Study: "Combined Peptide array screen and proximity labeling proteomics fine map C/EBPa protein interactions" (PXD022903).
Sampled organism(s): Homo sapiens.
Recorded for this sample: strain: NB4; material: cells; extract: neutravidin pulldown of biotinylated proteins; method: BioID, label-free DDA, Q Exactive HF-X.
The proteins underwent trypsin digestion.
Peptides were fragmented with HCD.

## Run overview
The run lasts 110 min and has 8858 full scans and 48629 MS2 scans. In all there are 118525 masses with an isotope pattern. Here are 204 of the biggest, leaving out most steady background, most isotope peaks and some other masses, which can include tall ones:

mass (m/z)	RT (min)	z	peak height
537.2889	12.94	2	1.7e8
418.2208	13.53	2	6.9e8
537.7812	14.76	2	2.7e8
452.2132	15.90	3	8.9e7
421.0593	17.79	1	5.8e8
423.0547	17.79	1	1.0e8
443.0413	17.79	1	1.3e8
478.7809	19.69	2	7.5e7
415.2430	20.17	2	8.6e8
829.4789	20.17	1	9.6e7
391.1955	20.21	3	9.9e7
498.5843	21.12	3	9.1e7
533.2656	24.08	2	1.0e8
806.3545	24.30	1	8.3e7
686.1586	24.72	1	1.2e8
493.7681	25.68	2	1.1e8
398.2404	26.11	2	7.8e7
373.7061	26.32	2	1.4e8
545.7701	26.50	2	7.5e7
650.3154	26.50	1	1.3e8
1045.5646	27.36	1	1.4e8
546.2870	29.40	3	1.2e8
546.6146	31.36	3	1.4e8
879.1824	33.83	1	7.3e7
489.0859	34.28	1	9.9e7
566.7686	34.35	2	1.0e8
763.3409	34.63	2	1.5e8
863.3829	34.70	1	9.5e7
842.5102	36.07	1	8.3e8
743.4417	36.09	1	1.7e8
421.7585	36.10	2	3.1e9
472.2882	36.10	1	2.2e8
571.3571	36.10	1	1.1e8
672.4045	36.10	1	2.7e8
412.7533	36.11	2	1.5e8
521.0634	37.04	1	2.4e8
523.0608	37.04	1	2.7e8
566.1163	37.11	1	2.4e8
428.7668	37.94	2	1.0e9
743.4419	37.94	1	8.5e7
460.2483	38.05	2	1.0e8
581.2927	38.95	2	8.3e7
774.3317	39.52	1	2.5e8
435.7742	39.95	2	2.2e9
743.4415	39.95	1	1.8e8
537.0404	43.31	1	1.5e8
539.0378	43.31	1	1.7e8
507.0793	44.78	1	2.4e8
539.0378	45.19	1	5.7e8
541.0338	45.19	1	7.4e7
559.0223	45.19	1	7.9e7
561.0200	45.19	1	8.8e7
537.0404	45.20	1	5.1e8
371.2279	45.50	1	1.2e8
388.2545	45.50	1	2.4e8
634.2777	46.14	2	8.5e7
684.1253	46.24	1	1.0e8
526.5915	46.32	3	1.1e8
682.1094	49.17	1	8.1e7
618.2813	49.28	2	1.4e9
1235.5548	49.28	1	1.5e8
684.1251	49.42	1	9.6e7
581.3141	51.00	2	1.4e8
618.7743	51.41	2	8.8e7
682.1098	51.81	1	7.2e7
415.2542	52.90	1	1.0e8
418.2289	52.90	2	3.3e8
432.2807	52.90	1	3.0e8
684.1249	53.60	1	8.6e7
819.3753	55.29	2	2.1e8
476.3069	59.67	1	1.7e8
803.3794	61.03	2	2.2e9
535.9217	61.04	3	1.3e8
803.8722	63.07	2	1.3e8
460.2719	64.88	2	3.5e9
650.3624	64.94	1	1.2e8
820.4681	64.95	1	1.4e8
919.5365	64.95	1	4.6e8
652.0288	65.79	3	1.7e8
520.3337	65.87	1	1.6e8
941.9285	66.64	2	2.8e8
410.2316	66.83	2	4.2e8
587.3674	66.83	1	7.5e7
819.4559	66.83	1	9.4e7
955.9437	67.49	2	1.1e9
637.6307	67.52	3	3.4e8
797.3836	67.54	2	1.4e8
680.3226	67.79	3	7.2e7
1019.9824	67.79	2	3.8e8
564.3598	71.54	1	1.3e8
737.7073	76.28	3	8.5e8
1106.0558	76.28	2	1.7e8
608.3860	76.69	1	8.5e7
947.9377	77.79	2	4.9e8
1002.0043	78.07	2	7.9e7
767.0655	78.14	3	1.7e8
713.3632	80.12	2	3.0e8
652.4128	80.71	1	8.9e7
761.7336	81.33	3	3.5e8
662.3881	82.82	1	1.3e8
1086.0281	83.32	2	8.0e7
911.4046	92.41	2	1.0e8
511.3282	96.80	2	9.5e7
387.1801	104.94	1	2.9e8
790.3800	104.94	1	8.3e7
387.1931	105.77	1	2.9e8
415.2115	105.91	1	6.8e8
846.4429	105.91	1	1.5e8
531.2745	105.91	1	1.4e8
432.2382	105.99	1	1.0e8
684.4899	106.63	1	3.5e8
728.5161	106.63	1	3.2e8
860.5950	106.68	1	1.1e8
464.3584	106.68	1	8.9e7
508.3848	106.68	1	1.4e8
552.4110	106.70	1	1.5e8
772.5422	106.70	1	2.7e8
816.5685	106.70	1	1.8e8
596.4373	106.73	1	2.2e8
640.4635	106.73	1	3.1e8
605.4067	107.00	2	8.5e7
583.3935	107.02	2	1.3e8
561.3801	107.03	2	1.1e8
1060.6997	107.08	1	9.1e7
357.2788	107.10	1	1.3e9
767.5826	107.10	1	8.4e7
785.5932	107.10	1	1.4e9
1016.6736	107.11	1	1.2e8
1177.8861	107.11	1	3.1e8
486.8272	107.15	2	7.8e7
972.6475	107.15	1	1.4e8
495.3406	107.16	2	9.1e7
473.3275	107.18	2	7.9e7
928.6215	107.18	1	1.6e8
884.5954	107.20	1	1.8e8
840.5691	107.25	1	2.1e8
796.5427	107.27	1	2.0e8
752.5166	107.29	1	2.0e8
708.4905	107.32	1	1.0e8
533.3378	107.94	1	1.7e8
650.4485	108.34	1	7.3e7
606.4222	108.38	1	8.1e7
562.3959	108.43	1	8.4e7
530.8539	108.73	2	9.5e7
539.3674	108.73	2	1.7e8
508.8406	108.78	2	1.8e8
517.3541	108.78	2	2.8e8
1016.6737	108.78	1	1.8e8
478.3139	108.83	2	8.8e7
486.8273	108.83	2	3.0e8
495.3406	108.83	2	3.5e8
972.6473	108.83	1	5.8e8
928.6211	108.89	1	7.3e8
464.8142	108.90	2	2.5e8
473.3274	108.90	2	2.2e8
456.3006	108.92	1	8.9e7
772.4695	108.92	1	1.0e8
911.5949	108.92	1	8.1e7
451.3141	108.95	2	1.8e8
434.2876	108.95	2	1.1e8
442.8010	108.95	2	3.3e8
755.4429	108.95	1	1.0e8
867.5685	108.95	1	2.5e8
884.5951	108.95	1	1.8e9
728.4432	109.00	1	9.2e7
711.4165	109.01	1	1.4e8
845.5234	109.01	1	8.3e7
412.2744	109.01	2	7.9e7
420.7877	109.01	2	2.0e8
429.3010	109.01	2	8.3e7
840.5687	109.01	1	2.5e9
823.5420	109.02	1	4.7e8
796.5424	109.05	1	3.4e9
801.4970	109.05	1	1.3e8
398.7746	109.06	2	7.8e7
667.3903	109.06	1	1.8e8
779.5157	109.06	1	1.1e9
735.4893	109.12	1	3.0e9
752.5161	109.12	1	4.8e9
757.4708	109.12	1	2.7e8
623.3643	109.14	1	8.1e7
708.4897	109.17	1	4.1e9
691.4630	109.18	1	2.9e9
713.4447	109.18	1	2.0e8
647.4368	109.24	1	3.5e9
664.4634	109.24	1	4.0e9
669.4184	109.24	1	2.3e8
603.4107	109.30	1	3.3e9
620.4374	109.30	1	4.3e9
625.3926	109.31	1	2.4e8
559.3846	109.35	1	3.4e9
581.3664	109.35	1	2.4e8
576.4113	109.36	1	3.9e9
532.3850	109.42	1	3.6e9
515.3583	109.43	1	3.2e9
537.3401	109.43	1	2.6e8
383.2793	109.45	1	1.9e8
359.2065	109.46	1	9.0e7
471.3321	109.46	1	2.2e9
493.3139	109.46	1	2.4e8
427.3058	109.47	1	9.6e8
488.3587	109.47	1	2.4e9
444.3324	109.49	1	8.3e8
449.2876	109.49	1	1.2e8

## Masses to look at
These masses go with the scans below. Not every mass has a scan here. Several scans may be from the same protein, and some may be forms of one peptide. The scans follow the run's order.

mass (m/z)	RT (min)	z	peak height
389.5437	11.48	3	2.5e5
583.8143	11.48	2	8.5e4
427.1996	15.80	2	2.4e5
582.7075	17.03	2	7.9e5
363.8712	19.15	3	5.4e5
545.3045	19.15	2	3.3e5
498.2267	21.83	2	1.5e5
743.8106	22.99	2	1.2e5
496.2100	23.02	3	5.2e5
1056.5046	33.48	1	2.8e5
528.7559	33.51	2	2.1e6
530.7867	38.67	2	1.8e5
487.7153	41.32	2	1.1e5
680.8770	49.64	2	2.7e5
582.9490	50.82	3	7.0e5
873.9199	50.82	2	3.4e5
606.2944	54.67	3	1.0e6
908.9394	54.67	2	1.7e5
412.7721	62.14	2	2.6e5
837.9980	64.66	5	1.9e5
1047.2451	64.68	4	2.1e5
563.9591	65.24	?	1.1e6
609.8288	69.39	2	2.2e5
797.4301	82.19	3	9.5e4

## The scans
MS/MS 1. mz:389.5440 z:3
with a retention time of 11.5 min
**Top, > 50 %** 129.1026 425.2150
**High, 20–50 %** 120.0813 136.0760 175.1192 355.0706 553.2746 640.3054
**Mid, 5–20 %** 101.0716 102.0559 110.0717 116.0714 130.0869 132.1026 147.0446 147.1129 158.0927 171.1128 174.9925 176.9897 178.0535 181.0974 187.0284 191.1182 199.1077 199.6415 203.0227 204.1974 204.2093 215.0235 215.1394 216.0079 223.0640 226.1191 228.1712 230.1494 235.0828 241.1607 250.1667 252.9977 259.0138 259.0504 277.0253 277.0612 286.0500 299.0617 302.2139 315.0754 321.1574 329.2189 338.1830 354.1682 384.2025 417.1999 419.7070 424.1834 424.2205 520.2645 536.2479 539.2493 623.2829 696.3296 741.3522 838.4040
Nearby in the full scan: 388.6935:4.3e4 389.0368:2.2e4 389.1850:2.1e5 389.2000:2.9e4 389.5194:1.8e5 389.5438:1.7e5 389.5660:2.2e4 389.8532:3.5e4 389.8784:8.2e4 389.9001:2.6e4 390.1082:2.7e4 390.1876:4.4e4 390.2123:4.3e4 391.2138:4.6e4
Identified fragments: 175.1192 y1 | 338.1830 y2 | 425.2150 y3 | 553.2746 y4 | 640.3054 y5 | 741.3522 y6 | 838.4040 y7 | 419.7070 y7²⁺ | 228.1712 b2 | 329.2189 b3 | 158.0927 y1-NH3 | 321.1574 y2-NH3 | 536.2479 y4-NH3 | 623.2829 y5-NH3 | 101.0716 Imm-Q | 136.0760 Imm-Y
Candidate peptides:
  VKTPTSQSYR (98%)

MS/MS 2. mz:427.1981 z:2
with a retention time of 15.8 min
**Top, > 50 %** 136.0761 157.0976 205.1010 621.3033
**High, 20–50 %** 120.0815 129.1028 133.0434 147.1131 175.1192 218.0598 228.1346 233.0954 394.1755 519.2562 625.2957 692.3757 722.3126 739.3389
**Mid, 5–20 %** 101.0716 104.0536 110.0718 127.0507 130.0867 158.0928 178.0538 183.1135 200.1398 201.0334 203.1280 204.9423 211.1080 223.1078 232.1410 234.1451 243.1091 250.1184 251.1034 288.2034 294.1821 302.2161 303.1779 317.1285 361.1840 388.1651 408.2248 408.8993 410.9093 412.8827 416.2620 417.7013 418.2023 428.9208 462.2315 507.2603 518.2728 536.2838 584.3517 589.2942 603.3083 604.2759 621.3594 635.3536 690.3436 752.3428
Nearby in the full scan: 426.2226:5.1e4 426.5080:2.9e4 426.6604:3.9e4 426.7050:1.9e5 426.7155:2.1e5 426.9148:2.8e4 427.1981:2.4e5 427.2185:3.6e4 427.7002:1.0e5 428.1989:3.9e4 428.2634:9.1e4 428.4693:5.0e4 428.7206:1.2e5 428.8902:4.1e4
Identified fragments: 147.1131 y1 | 234.1451 y2 | 394.1755 y3 | 507.2603 y4 | 621.3033 y5 | 752.3428 y6 | 233.0954 b2 | 129.1028 y1-H2O | 130.0867 y1-NH3 | 604.2759 y5-NH3 | 205.1010 a2 | 388.1651 NLC[Carbamidomethyl] internal | 104.0536 Imm-M | 133.0434 Imm-C(cam)
Candidate peptides:
  TMNLC[Carbamidomethyl]SK (99%)

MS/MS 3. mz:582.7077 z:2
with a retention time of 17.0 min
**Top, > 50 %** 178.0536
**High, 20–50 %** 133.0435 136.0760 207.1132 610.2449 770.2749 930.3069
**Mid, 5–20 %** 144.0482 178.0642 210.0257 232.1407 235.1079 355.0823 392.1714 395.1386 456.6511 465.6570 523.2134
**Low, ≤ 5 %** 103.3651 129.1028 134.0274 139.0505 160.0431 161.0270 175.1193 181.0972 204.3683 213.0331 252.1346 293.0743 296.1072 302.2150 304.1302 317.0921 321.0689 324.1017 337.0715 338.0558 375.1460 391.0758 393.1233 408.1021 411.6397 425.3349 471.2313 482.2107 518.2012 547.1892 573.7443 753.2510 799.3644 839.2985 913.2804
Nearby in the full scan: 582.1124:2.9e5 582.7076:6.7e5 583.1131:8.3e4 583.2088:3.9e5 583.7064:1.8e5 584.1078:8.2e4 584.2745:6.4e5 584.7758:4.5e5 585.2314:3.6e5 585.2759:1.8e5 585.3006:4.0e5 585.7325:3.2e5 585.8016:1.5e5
Identified fragments: 175.1193 y1 | 232.1407 y2 | 392.1714 y3 | 523.2134 y4 | 610.2449 y5 | 770.2749 y6 | 930.3069 y7 | 465.6570 y7²⁺ | 547.1892 y8²⁺ | 235.1079 b2 | 395.1386 b3 | 375.1460 y3-NH3 | 753.2510 y6-NH3 | 913.2804 y7-NH3 | 456.6511 y7-H2O²⁺ | 207.1132 a2 | 293.0743 C[Carbamidomethyl]C[Carbamidomethyl]-CO internal | 296.1072 YC[Carbamidomethyl]-CO internal | 321.0689 C[Carbamidomethyl]C[Carbamidomethyl] internal | 324.1017 YC[Carbamidomethyl] internal | 408.1021 C[Carbamidomethyl]C[Carbamidomethyl]S internal | 133.0435 Imm-C(cam) | 136.0760 Imm-Y
Candidate peptides:
  AYC[Carbamidomethyl]C[Carbamidomethyl]SMC[Carbamidomethyl]GR (99%)

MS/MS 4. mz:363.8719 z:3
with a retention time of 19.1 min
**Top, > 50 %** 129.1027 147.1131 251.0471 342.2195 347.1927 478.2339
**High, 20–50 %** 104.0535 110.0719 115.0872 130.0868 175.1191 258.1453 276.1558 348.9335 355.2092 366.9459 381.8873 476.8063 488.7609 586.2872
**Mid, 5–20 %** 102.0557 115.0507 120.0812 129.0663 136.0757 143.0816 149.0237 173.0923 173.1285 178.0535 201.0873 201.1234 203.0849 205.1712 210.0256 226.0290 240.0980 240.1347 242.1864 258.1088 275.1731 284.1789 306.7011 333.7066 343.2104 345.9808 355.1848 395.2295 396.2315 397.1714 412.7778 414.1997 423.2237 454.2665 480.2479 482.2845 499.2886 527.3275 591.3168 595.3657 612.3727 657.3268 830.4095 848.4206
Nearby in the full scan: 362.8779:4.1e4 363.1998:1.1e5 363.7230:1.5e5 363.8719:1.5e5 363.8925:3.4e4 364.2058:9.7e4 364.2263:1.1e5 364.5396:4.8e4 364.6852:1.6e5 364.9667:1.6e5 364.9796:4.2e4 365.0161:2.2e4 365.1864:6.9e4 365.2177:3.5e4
Identified fragments: 147.1131 y1 | 276.1558 y2 | 347.1927 y3 | 478.2339 y4 | 591.3168 y5 | 848.4206 y7 | 488.7609 y8²⁺ | 242.1864 b2 | 499.2886 b4 | 612.3727 b5 | 129.1027 y1-H2O | 130.0868 y1-NH3 | 258.1453 y2-H2O | 830.4095 y7-H2O | 480.2479 y8-NH3²⁺ | 102.0557 Imm-E | 104.0535 Imm-M
Candidate peptides:
  IKEQLMAEK (99%)

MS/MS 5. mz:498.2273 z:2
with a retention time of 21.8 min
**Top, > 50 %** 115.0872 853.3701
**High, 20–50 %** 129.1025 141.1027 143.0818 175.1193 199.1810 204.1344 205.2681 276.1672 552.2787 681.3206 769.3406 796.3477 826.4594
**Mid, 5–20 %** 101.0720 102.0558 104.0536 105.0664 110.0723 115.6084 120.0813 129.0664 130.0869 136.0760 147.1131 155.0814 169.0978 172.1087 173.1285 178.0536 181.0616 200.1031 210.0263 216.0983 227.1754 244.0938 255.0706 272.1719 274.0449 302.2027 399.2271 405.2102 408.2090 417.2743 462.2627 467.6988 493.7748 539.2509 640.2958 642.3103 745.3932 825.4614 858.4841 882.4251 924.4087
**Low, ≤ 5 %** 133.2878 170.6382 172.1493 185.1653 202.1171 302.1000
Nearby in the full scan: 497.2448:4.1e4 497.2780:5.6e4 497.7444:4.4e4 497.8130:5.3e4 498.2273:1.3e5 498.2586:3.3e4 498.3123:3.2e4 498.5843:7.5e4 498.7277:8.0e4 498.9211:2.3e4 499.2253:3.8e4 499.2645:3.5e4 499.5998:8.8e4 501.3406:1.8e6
Identified fragments: 175.1193 y1 | 276.1672 y2 | 405.2102 y3 | 552.2787 y4 | 681.3206 y5 | 796.3477 y6 | 853.3701 y7 | 924.4087 y8 | 143.0818 b2 | 200.1031 b3 | 115.0872 a2 | 172.1087 a3 | 101.0720 AG-CO internal | 129.0664 AG internal | 244.0938 AGD internal | 302.1000 GDE internal | 102.0558 Imm-E | 120.0813 Imm-F
Candidate peptides:
  AAGDEFETR (99%)

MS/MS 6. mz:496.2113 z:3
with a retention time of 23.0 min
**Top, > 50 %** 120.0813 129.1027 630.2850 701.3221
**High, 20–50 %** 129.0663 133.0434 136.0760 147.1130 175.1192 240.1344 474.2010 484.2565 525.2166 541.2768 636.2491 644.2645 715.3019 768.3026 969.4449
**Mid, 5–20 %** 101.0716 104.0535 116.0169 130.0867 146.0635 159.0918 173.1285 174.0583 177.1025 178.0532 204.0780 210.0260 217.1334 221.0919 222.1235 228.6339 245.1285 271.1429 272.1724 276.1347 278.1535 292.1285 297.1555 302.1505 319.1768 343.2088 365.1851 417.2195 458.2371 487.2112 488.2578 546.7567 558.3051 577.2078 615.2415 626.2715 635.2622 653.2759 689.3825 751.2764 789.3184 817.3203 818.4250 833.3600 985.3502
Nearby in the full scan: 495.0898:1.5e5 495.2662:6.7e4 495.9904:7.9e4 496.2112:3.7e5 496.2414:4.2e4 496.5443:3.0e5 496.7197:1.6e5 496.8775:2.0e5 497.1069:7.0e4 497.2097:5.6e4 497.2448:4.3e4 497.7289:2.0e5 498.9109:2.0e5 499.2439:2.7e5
Identified fragments: 147.1130 y1 | 278.1535 y2 | 365.1851 y3 | 525.2166 y4 | 653.2759 y5 | 768.3026 y6 | 985.3502 y8 | 615.2415 y10²⁺ | 129.1027 y1-H2O | 130.0867 y1-NH3 | 635.2622 y5-H2O | 636.2491 y5-NH3 | 751.2764 y6-NH3 | 240.1344 b2-H2O | 484.2565 b4-H2O | 541.2768 b5-H2O | 271.1429 b5-H2O²⁺ | 817.3203 b7-NH3 | 302.1505 PFG internal | 577.2078 PFGC[Carbamidomethyl]D internal | 101.0716 Imm-Q | 104.0535 Imm-M | 120.0813 Imm-F | 133.0434 Imm-C(cam)
Candidate peptides:
  EKPFGC[Carbamidomethyl]DQC[Carbamidomethyl]SMK (99%)

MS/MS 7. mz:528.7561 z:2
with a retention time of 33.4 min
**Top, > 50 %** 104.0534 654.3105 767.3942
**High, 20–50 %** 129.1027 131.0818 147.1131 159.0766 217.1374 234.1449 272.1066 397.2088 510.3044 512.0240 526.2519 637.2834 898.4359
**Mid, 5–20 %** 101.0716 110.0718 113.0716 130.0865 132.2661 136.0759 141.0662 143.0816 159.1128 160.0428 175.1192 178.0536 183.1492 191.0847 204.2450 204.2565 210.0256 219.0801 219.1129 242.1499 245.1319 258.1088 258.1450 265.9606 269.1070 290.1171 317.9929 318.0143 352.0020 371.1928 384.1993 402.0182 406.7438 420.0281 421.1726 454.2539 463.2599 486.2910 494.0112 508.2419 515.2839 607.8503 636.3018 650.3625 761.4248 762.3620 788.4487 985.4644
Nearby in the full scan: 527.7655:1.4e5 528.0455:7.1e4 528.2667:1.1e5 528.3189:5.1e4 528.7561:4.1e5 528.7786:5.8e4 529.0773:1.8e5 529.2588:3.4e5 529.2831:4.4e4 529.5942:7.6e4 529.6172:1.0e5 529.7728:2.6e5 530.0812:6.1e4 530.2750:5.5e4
Identified fragments: 147.1131 y1 | 234.1449 y2 | 397.2088 y3 | 526.2519 y4 | 654.3105 y5 | 767.3942 y6 | 384.1993 y6²⁺ | 898.4359 y7 | 985.4644 y8 | 159.0766 b2 | 290.1171 b3 | 129.1027 y1-H2O | 130.0865 y1-NH3 | 508.2419 y4-H2O | 636.3018 y5-H2O | 637.2834 y5-NH3 | 141.0662 b2-H2O | 272.1066 b3-H2O | 131.0818 a2 | 191.0847 SM-CO internal | 217.1374 ML-CO internal | 219.0801 SM internal | 242.1499 LQ internal | 245.1319 ML internal | 258.1088 QE internal | 371.1928 LQE internal | 421.1726 QEY internal | 101.0716 Imm-Q | 104.0534 Imm-M | 136.0759 Imm-Y
Candidate peptides:
  ASMLQEYSK (99%)

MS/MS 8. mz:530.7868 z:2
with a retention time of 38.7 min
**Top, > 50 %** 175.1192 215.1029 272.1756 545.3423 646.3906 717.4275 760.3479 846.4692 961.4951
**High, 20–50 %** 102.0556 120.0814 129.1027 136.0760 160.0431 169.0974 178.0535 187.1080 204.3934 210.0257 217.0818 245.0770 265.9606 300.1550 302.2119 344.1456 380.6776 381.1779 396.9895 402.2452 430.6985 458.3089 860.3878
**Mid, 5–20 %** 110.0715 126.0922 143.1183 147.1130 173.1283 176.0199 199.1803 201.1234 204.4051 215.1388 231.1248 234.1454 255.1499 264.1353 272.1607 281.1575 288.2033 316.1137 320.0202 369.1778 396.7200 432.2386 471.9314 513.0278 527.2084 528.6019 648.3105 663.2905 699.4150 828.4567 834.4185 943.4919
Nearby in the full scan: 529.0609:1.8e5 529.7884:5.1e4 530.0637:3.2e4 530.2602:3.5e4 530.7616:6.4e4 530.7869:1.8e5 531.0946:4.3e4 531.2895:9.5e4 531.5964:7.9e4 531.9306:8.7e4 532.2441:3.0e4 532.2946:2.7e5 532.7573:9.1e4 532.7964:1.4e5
Identified fragments: 175.1192 y1 | 288.2033 y2 | 458.3089 y4 | 545.3423 y5 | 646.3906 y6 | 717.4275 y7 | 846.4692 y8 | 961.4951 y9 | 215.1029 b2 | 344.1456 b3 | 699.4150 y7-H2O | 828.4567 y8-H2O | 943.4919 y9-H2O | 187.1080 a2 | 217.0818 DE-CO internal | 245.0770 DE internal | 316.1137 DEA internal | 102.0556 Imm-E
Candidate peptides:
  VDEATSGLIR (99%)

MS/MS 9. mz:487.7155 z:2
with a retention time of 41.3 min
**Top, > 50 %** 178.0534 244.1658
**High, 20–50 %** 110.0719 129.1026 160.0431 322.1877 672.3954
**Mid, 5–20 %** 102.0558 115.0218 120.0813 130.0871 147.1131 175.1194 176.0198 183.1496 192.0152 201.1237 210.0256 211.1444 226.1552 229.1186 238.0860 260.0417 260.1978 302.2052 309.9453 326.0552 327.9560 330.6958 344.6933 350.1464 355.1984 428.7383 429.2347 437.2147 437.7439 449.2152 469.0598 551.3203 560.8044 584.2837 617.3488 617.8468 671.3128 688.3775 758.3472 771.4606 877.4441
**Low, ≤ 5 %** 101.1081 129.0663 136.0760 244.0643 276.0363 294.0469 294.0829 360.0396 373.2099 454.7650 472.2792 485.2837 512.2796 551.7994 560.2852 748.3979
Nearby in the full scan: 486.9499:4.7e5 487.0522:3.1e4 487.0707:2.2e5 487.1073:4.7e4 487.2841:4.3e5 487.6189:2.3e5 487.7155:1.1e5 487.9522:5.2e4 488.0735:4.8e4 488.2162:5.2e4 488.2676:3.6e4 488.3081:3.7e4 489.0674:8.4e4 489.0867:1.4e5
Identified fragments: 175.1194 y1 | 322.1877 y2 | 437.2147 y3 | 584.2837 y4 | 671.3128 y5 | 758.3472 y6 | 102.0558 a1 | 120.0813 Imm-F
Candidate peptides:
  ESSSFDFR (90%)
Likely co-fragmented peptide: KPLPDHVSIVEPK [z=3] - 147.1131 y1 | 226.1552 b2 | 244.1658 y2 | 373.2099 y3 | 472.2792 y4 | 551.3203 b5 | 672.3954 y6 | 688.3775 b6 | 771.4606 y7

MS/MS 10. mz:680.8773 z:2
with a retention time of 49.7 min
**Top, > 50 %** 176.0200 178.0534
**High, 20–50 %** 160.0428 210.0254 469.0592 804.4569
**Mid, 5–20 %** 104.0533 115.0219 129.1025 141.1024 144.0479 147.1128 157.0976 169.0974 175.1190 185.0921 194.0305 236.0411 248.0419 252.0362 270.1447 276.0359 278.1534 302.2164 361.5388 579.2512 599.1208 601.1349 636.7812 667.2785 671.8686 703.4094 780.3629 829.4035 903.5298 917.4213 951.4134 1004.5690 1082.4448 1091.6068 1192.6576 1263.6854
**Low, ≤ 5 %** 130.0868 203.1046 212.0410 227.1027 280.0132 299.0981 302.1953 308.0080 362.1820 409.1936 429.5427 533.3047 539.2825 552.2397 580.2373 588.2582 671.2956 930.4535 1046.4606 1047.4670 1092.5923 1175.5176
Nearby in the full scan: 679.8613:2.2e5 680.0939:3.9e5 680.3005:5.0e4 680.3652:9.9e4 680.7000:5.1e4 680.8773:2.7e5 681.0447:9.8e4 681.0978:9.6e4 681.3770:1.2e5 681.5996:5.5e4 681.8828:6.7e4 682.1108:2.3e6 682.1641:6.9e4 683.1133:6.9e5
Identified fragments: 175.1190 y1 | 533.3047 y5 | 703.4094 y7 | 804.4569 y8 | 903.5298 y9 | 1004.5690 y10 | 1091.6068 y11 | 1192.6576 y12 | 1263.6854 y13 | 169.0974 b2 | 270.1447 b3 | 539.2825 b6-H2O | 141.1024 a2 | 671.8686 precursor-H2O²⁺
Candidate peptides:
  PATSTVTGLGLSTR (99%)

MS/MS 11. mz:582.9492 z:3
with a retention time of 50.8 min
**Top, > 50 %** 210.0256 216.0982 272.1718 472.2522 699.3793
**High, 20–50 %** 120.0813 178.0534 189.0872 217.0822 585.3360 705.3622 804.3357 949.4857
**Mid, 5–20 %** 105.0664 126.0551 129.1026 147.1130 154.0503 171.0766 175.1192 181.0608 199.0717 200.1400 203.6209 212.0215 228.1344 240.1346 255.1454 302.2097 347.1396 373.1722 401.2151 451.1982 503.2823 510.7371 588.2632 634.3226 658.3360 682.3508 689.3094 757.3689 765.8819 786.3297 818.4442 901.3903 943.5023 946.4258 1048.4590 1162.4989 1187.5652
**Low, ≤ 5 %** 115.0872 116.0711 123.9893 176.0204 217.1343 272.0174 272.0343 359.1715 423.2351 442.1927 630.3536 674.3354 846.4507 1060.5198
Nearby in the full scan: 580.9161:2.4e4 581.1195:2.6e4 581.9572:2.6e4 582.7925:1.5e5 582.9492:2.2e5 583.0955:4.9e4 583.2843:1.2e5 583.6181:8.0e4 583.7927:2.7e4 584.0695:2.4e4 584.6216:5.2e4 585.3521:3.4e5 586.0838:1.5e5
Identified fragments: 175.1192 y1 | 272.1718 y2 | 401.2151 y3 | 472.2522 y4 | 585.3360 y5 | 699.3793 y6 | 846.4507 y7 | 943.5023 y8 | 1187.5652 y10 | 658.3360 y11²⁺ | 765.8819 y13²⁺ | 217.0822 b2 | 689.3094 b6 | 804.3357 b7 | 901.3903 b8 | 451.1982 b8²⁺ | 1048.4590 b9 | 1162.4989 b10 | 255.1454 y2-NH3 | 682.3508 y6-NH3 | 757.3689 y13-NH3²⁺ | 199.0717 b2-H2O | 786.3297 b7-H2O | 442.1927 b8-H2O²⁺ | 189.0872 a2 | 200.1400 NI-CO internal | 228.1344 NI internal | 359.1715 PFN internal | 373.1722 KED internal | 120.0813 Imm-F
Candidate peptides:
  SESQKEDPFNIAEPR (99%)
Likely co-fragmented peptide: SQMLAMNIEK [z=2] - 147.1130 y1 | 216.0982 b2 | 347.1396 b3 | 503.2823 y4 | 634.3226 y5 | 705.3622 y6 | 818.4442 y7 | 949.4857 y8

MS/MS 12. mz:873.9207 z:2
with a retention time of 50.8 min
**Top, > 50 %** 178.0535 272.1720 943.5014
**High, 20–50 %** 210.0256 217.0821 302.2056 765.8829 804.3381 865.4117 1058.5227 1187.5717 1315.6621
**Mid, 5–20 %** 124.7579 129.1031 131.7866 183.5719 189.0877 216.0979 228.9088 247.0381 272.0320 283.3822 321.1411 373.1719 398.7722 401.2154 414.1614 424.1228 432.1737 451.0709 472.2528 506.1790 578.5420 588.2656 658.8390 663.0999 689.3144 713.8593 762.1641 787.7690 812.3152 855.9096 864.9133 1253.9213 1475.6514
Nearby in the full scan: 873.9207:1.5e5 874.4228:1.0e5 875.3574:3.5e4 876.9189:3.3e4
Same neutral mass as scan 11, in a different charge state and at about the same time. Shared peaks include that scan's b6, b7, y2, y3, y4, y8, y10 and y13²⁺.
Identified fragments: 272.1720 y2 | 401.2154 y3 | 472.2528 y4 | 943.5014 y8 | 1058.5227 y9 | 1187.5717 y10 | 1315.6621 y11 | 765.8829 y13²⁺ | 217.0821 b2 | 432.1737 b4 | 689.3144 b6 | 804.3381 b7 | 713.8593 y12-NH3²⁺ | 414.1614 b4-H2O | 189.0877 a2 | 864.9133 precursor-H2O²⁺ | 865.4117 precursor-NH3²⁺ | 216.0979 SQ internal | 373.1719 KED internal
Candidate peptides:
  SESQKEDPFNIAEPR (99%)

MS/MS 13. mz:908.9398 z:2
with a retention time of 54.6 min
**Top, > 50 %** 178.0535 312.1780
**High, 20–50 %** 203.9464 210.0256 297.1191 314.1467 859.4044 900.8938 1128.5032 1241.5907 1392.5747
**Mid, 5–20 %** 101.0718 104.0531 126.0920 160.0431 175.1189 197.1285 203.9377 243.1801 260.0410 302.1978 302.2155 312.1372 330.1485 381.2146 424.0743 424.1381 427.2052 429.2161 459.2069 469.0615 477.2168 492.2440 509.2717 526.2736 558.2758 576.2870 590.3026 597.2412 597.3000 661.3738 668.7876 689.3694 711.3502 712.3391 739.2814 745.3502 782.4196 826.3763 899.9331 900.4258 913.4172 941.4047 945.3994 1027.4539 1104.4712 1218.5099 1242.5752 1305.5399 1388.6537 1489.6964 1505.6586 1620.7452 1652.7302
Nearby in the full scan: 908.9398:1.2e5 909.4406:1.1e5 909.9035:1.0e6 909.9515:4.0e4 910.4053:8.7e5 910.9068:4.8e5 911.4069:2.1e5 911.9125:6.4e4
Identified fragments: 175.1189 y1 | 312.1780 y2 | 427.2052 y3 | 526.2736 y4 | 712.3391 y6 | 826.3763 y7 | 913.4172 y8 | 1027.4539 y9 | 1128.5032 y10 | 1241.5907 y11 | 1388.6537 y12 | 1489.6964 y13 | 745.3502 y13²⁺ | 1620.7452 y14 | 859.4044 y15²⁺ | 197.1285 b2 | 429.2161 b4 | 576.2870 b5 | 689.3694 b6 | 558.2758 b5-H2O | 661.3738 a6 | 899.9331 precursor-H2O²⁺ | 900.4258 precursor-NH3²⁺ | 312.1372 PMT-H2O internal | 330.1485 PMT internal | 477.2168 PMTF internal | 590.3026 PMTFI internal | 104.0531 Imm-M
Candidate peptides:
  VPMTFITNSNGEVDHR (99%)
Likely co-fragmented peptide: QGQISSNYDDAMQFSK [z=2] - 314.1467 b3 | 381.2146 y3 | 509.2717 y4 | 711.3502 y6 | 941.4047 y8 | 1104.4712 y9 | 1218.5099 y10 | 1305.5399 y11 | 1392.5747 y12 | 1505.6586 y13

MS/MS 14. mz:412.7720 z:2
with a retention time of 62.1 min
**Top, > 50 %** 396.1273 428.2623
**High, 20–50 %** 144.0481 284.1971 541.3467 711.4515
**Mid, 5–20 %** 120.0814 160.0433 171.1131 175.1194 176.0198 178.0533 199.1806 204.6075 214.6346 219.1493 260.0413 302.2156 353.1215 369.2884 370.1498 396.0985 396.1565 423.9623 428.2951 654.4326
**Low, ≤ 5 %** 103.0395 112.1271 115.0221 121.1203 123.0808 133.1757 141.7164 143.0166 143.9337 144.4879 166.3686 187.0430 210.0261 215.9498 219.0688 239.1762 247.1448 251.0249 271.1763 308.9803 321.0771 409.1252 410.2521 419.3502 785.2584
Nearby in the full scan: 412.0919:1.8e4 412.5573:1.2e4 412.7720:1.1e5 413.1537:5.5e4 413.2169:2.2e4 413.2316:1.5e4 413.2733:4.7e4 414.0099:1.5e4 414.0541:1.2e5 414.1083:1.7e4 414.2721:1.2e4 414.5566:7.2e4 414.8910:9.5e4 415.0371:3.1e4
Identified fragments: 175.1194 y1 | 428.2623 y4 | 214.6346 y4²⁺ | 541.3467 y5 | 271.1763 y5²⁺ | 654.4326 y6 | 711.4515 y7 | 171.1131 b2 | 284.1971 b3 | 410.2521 y4-H2O
Candidate peptides:
  LGILPVGR (99%)

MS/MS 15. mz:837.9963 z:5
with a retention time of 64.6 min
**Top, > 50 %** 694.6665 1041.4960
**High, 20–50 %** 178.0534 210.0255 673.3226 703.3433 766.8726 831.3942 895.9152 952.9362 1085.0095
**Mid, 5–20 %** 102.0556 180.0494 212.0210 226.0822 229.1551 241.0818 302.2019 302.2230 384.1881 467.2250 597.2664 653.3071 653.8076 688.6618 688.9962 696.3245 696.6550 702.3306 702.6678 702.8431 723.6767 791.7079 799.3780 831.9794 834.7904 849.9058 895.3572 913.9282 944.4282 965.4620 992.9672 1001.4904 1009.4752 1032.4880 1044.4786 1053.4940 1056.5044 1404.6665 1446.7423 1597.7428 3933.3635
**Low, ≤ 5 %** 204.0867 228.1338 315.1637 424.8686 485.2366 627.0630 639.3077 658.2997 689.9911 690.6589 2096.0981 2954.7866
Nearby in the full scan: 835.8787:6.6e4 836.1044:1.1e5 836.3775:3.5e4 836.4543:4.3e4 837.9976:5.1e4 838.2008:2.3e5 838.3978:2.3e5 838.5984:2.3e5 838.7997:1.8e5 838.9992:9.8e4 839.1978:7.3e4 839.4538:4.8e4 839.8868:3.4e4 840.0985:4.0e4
Identified fragments: 1056.5044 y9 | 1597.7428 y14 | 799.3780 y14²⁺ | 849.9058 y15²⁺ | 913.9282 y16²⁺ | 992.9672 y18²⁺ | 1041.4960 y19²⁺ | 694.6665 y19³⁺ | 1085.0095 y20²⁺ | 723.6767 y20³⁺ | 653.3071 b12²⁺ | 1404.6665 b13 | 702.8431 b13²⁺ | 766.8726 b14²⁺ | 831.3942 b15²⁺ | 895.9152 b16²⁺ | 952.9362 b17²⁺ | 1009.4752 b18²⁺ | 673.3226 b18³⁺ | 702.3306 b19³⁺ | 1032.4880 y19-H2O²⁺ | 944.4282 b17-NH3²⁺ | 1044.4786 b19-NH3²⁺ | 228.1338 VQ internal | 384.1881 PGTQ internal | 467.2250 DLHT internal | 485.2366 PGTQT internal | 102.0556 Imm-E | 653.8076 b12²⁺ iso1 | 702.6678 b19³⁺ iso1 | 703.3433 b13²⁺ iso1
Candidate peptides:
  VDLHTSGEHSELVQEENLSPGTQTPSNDKASMLQEYSK (90%)

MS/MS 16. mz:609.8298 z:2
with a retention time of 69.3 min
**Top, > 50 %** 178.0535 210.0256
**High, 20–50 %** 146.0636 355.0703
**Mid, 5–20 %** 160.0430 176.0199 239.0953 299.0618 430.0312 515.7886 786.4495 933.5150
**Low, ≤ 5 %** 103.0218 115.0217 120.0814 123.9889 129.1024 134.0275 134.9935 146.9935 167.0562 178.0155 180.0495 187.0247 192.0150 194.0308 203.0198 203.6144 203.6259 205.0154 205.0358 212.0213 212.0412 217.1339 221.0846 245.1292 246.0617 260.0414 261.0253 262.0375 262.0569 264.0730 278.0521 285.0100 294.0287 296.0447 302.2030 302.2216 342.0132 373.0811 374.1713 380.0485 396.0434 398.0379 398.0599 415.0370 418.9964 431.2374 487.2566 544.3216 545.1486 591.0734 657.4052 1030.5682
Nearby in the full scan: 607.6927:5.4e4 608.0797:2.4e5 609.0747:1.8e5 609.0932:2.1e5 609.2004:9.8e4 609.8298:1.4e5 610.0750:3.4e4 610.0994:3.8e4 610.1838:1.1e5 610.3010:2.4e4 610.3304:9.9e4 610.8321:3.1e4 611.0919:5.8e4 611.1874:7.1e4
Identified fragments: 431.2374 y3 | 544.3216 y4 | 657.4052 y5 | 786.4495 y6 | 933.5150 y7 | 1030.5682 y8 | 515.7886 y8²⁺ | 120.0814 Imm-F
Candidate peptides:
  STPFELIQQR (90%)

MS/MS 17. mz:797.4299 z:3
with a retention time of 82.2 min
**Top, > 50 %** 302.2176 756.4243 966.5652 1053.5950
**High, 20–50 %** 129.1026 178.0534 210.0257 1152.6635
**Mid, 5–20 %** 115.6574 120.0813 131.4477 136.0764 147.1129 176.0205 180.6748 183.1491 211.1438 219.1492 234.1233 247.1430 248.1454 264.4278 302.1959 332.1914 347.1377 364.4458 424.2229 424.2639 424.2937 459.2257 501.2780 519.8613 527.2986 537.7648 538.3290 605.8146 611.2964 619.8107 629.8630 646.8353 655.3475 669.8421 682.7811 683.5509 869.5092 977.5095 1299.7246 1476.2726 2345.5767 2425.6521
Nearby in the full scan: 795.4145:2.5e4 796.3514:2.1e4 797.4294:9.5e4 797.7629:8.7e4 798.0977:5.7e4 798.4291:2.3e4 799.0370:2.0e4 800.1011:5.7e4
Identified fragments: 147.1129 y1 | 332.1914 y3 | 756.4243 y7 | 869.5092 y8 | 966.5652 y9 | 1053.5950 y10 | 527.2986 y10²⁺ | 1152.6635 y11 | 1299.7246 y12 | 459.2257 b4 | 977.5095 b8 | 619.8107 b10²⁺ | 129.1026 y1-H2O | 537.7648 b9-NH3²⁺ | 611.2964 b10-NH3²⁺ | 183.1491 PL-CO internal | 211.1438 PL internal | 219.1492 FV-CO internal | 247.1430 FV internal | 120.0813 Imm-F | 136.0764 Imm-Y
Candidate peptides:
  KNTDKNYLNFVSPLPDIVGQK (99%)

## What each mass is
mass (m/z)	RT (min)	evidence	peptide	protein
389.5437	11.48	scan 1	VKTPTSQSYR	ZNF281
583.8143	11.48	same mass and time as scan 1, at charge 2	VKTPTSQSYR	ZNF281
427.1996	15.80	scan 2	TMNLC[Carbamidomethyl]SK	ZFAND3
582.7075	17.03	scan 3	AYC[Carbamidomethyl]C[Carbamidomethyl]SMC[Carbamidomethyl]GR	ZNF362
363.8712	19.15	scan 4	IKEQLMAEK	ZNF362
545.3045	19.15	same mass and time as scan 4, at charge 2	IKEQLMAEK	ZNF362
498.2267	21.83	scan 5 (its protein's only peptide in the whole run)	AAGDEFETR	BCL2L2 (or a close relative) (rests on one peptide)
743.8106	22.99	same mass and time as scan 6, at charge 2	EKPFGC[Carbamidomethyl]DQC[Carbamidomethyl]SMK	ZNF281
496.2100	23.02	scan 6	EKPFGC[Carbamidomethyl]DQC[Carbamidomethyl]SMK	ZNF281
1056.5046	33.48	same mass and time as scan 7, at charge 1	ASMLQEYSK	ZNF281
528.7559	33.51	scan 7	ASMLQEYSK	ZNF281
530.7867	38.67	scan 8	VDEATSGLIR	BICRA
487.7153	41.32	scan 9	ESSSFDFR	PTPN22
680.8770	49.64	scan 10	PATSTVTGLGLSTR	ZNF362
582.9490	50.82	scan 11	SESQKEDPFNIAEPR	ZNF281
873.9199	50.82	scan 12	SESQKEDPFNIAEPR	ZNF281
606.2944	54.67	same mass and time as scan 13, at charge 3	VPMTFITNSNGEVDHR	ZNF281
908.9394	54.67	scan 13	VPMTFITNSNGEVDHR	ZNF281
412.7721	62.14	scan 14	LGILPVGR	RBM27
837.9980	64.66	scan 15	VDLHTSGEHSELVQEENLSPGTQTPSNDKASMLQEYSK	ZNF281
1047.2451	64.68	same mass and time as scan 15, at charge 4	VDLHTSGEHSELVQEENLSPGTQTPSNDKASMLQEYSK	ZNF281
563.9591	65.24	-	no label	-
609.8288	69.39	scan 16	STPFELIQQR	PTPN22
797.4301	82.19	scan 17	KNTDKNYLNFVSPLPDIVGQK	ZNF281

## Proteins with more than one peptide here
- Scans 1, 6, 7, 11, 12, 13, 15 and 17: 7 peptides of Zinc finger protein 281 (ZNF281, Q9Y2X9). These scans cover residues 314-325, 473-493, 618-670, 845-860 and 886-895 of its 895 residues.
- Scans 3, 4 and 10: 3 peptides of Zinc finger protein 362 (ZNF362, Q5T0B9). These scans cover residues 44-52, 110-123 and 370-378 of its 420 residues.
- Scans 9 and 16: 2 peptides of Tyrosine-protein phosphatase non-receptor type 22 (PTPN22, Q9Y2R2). These scans cover residues 350-357 and 449-458 of its 807 residues.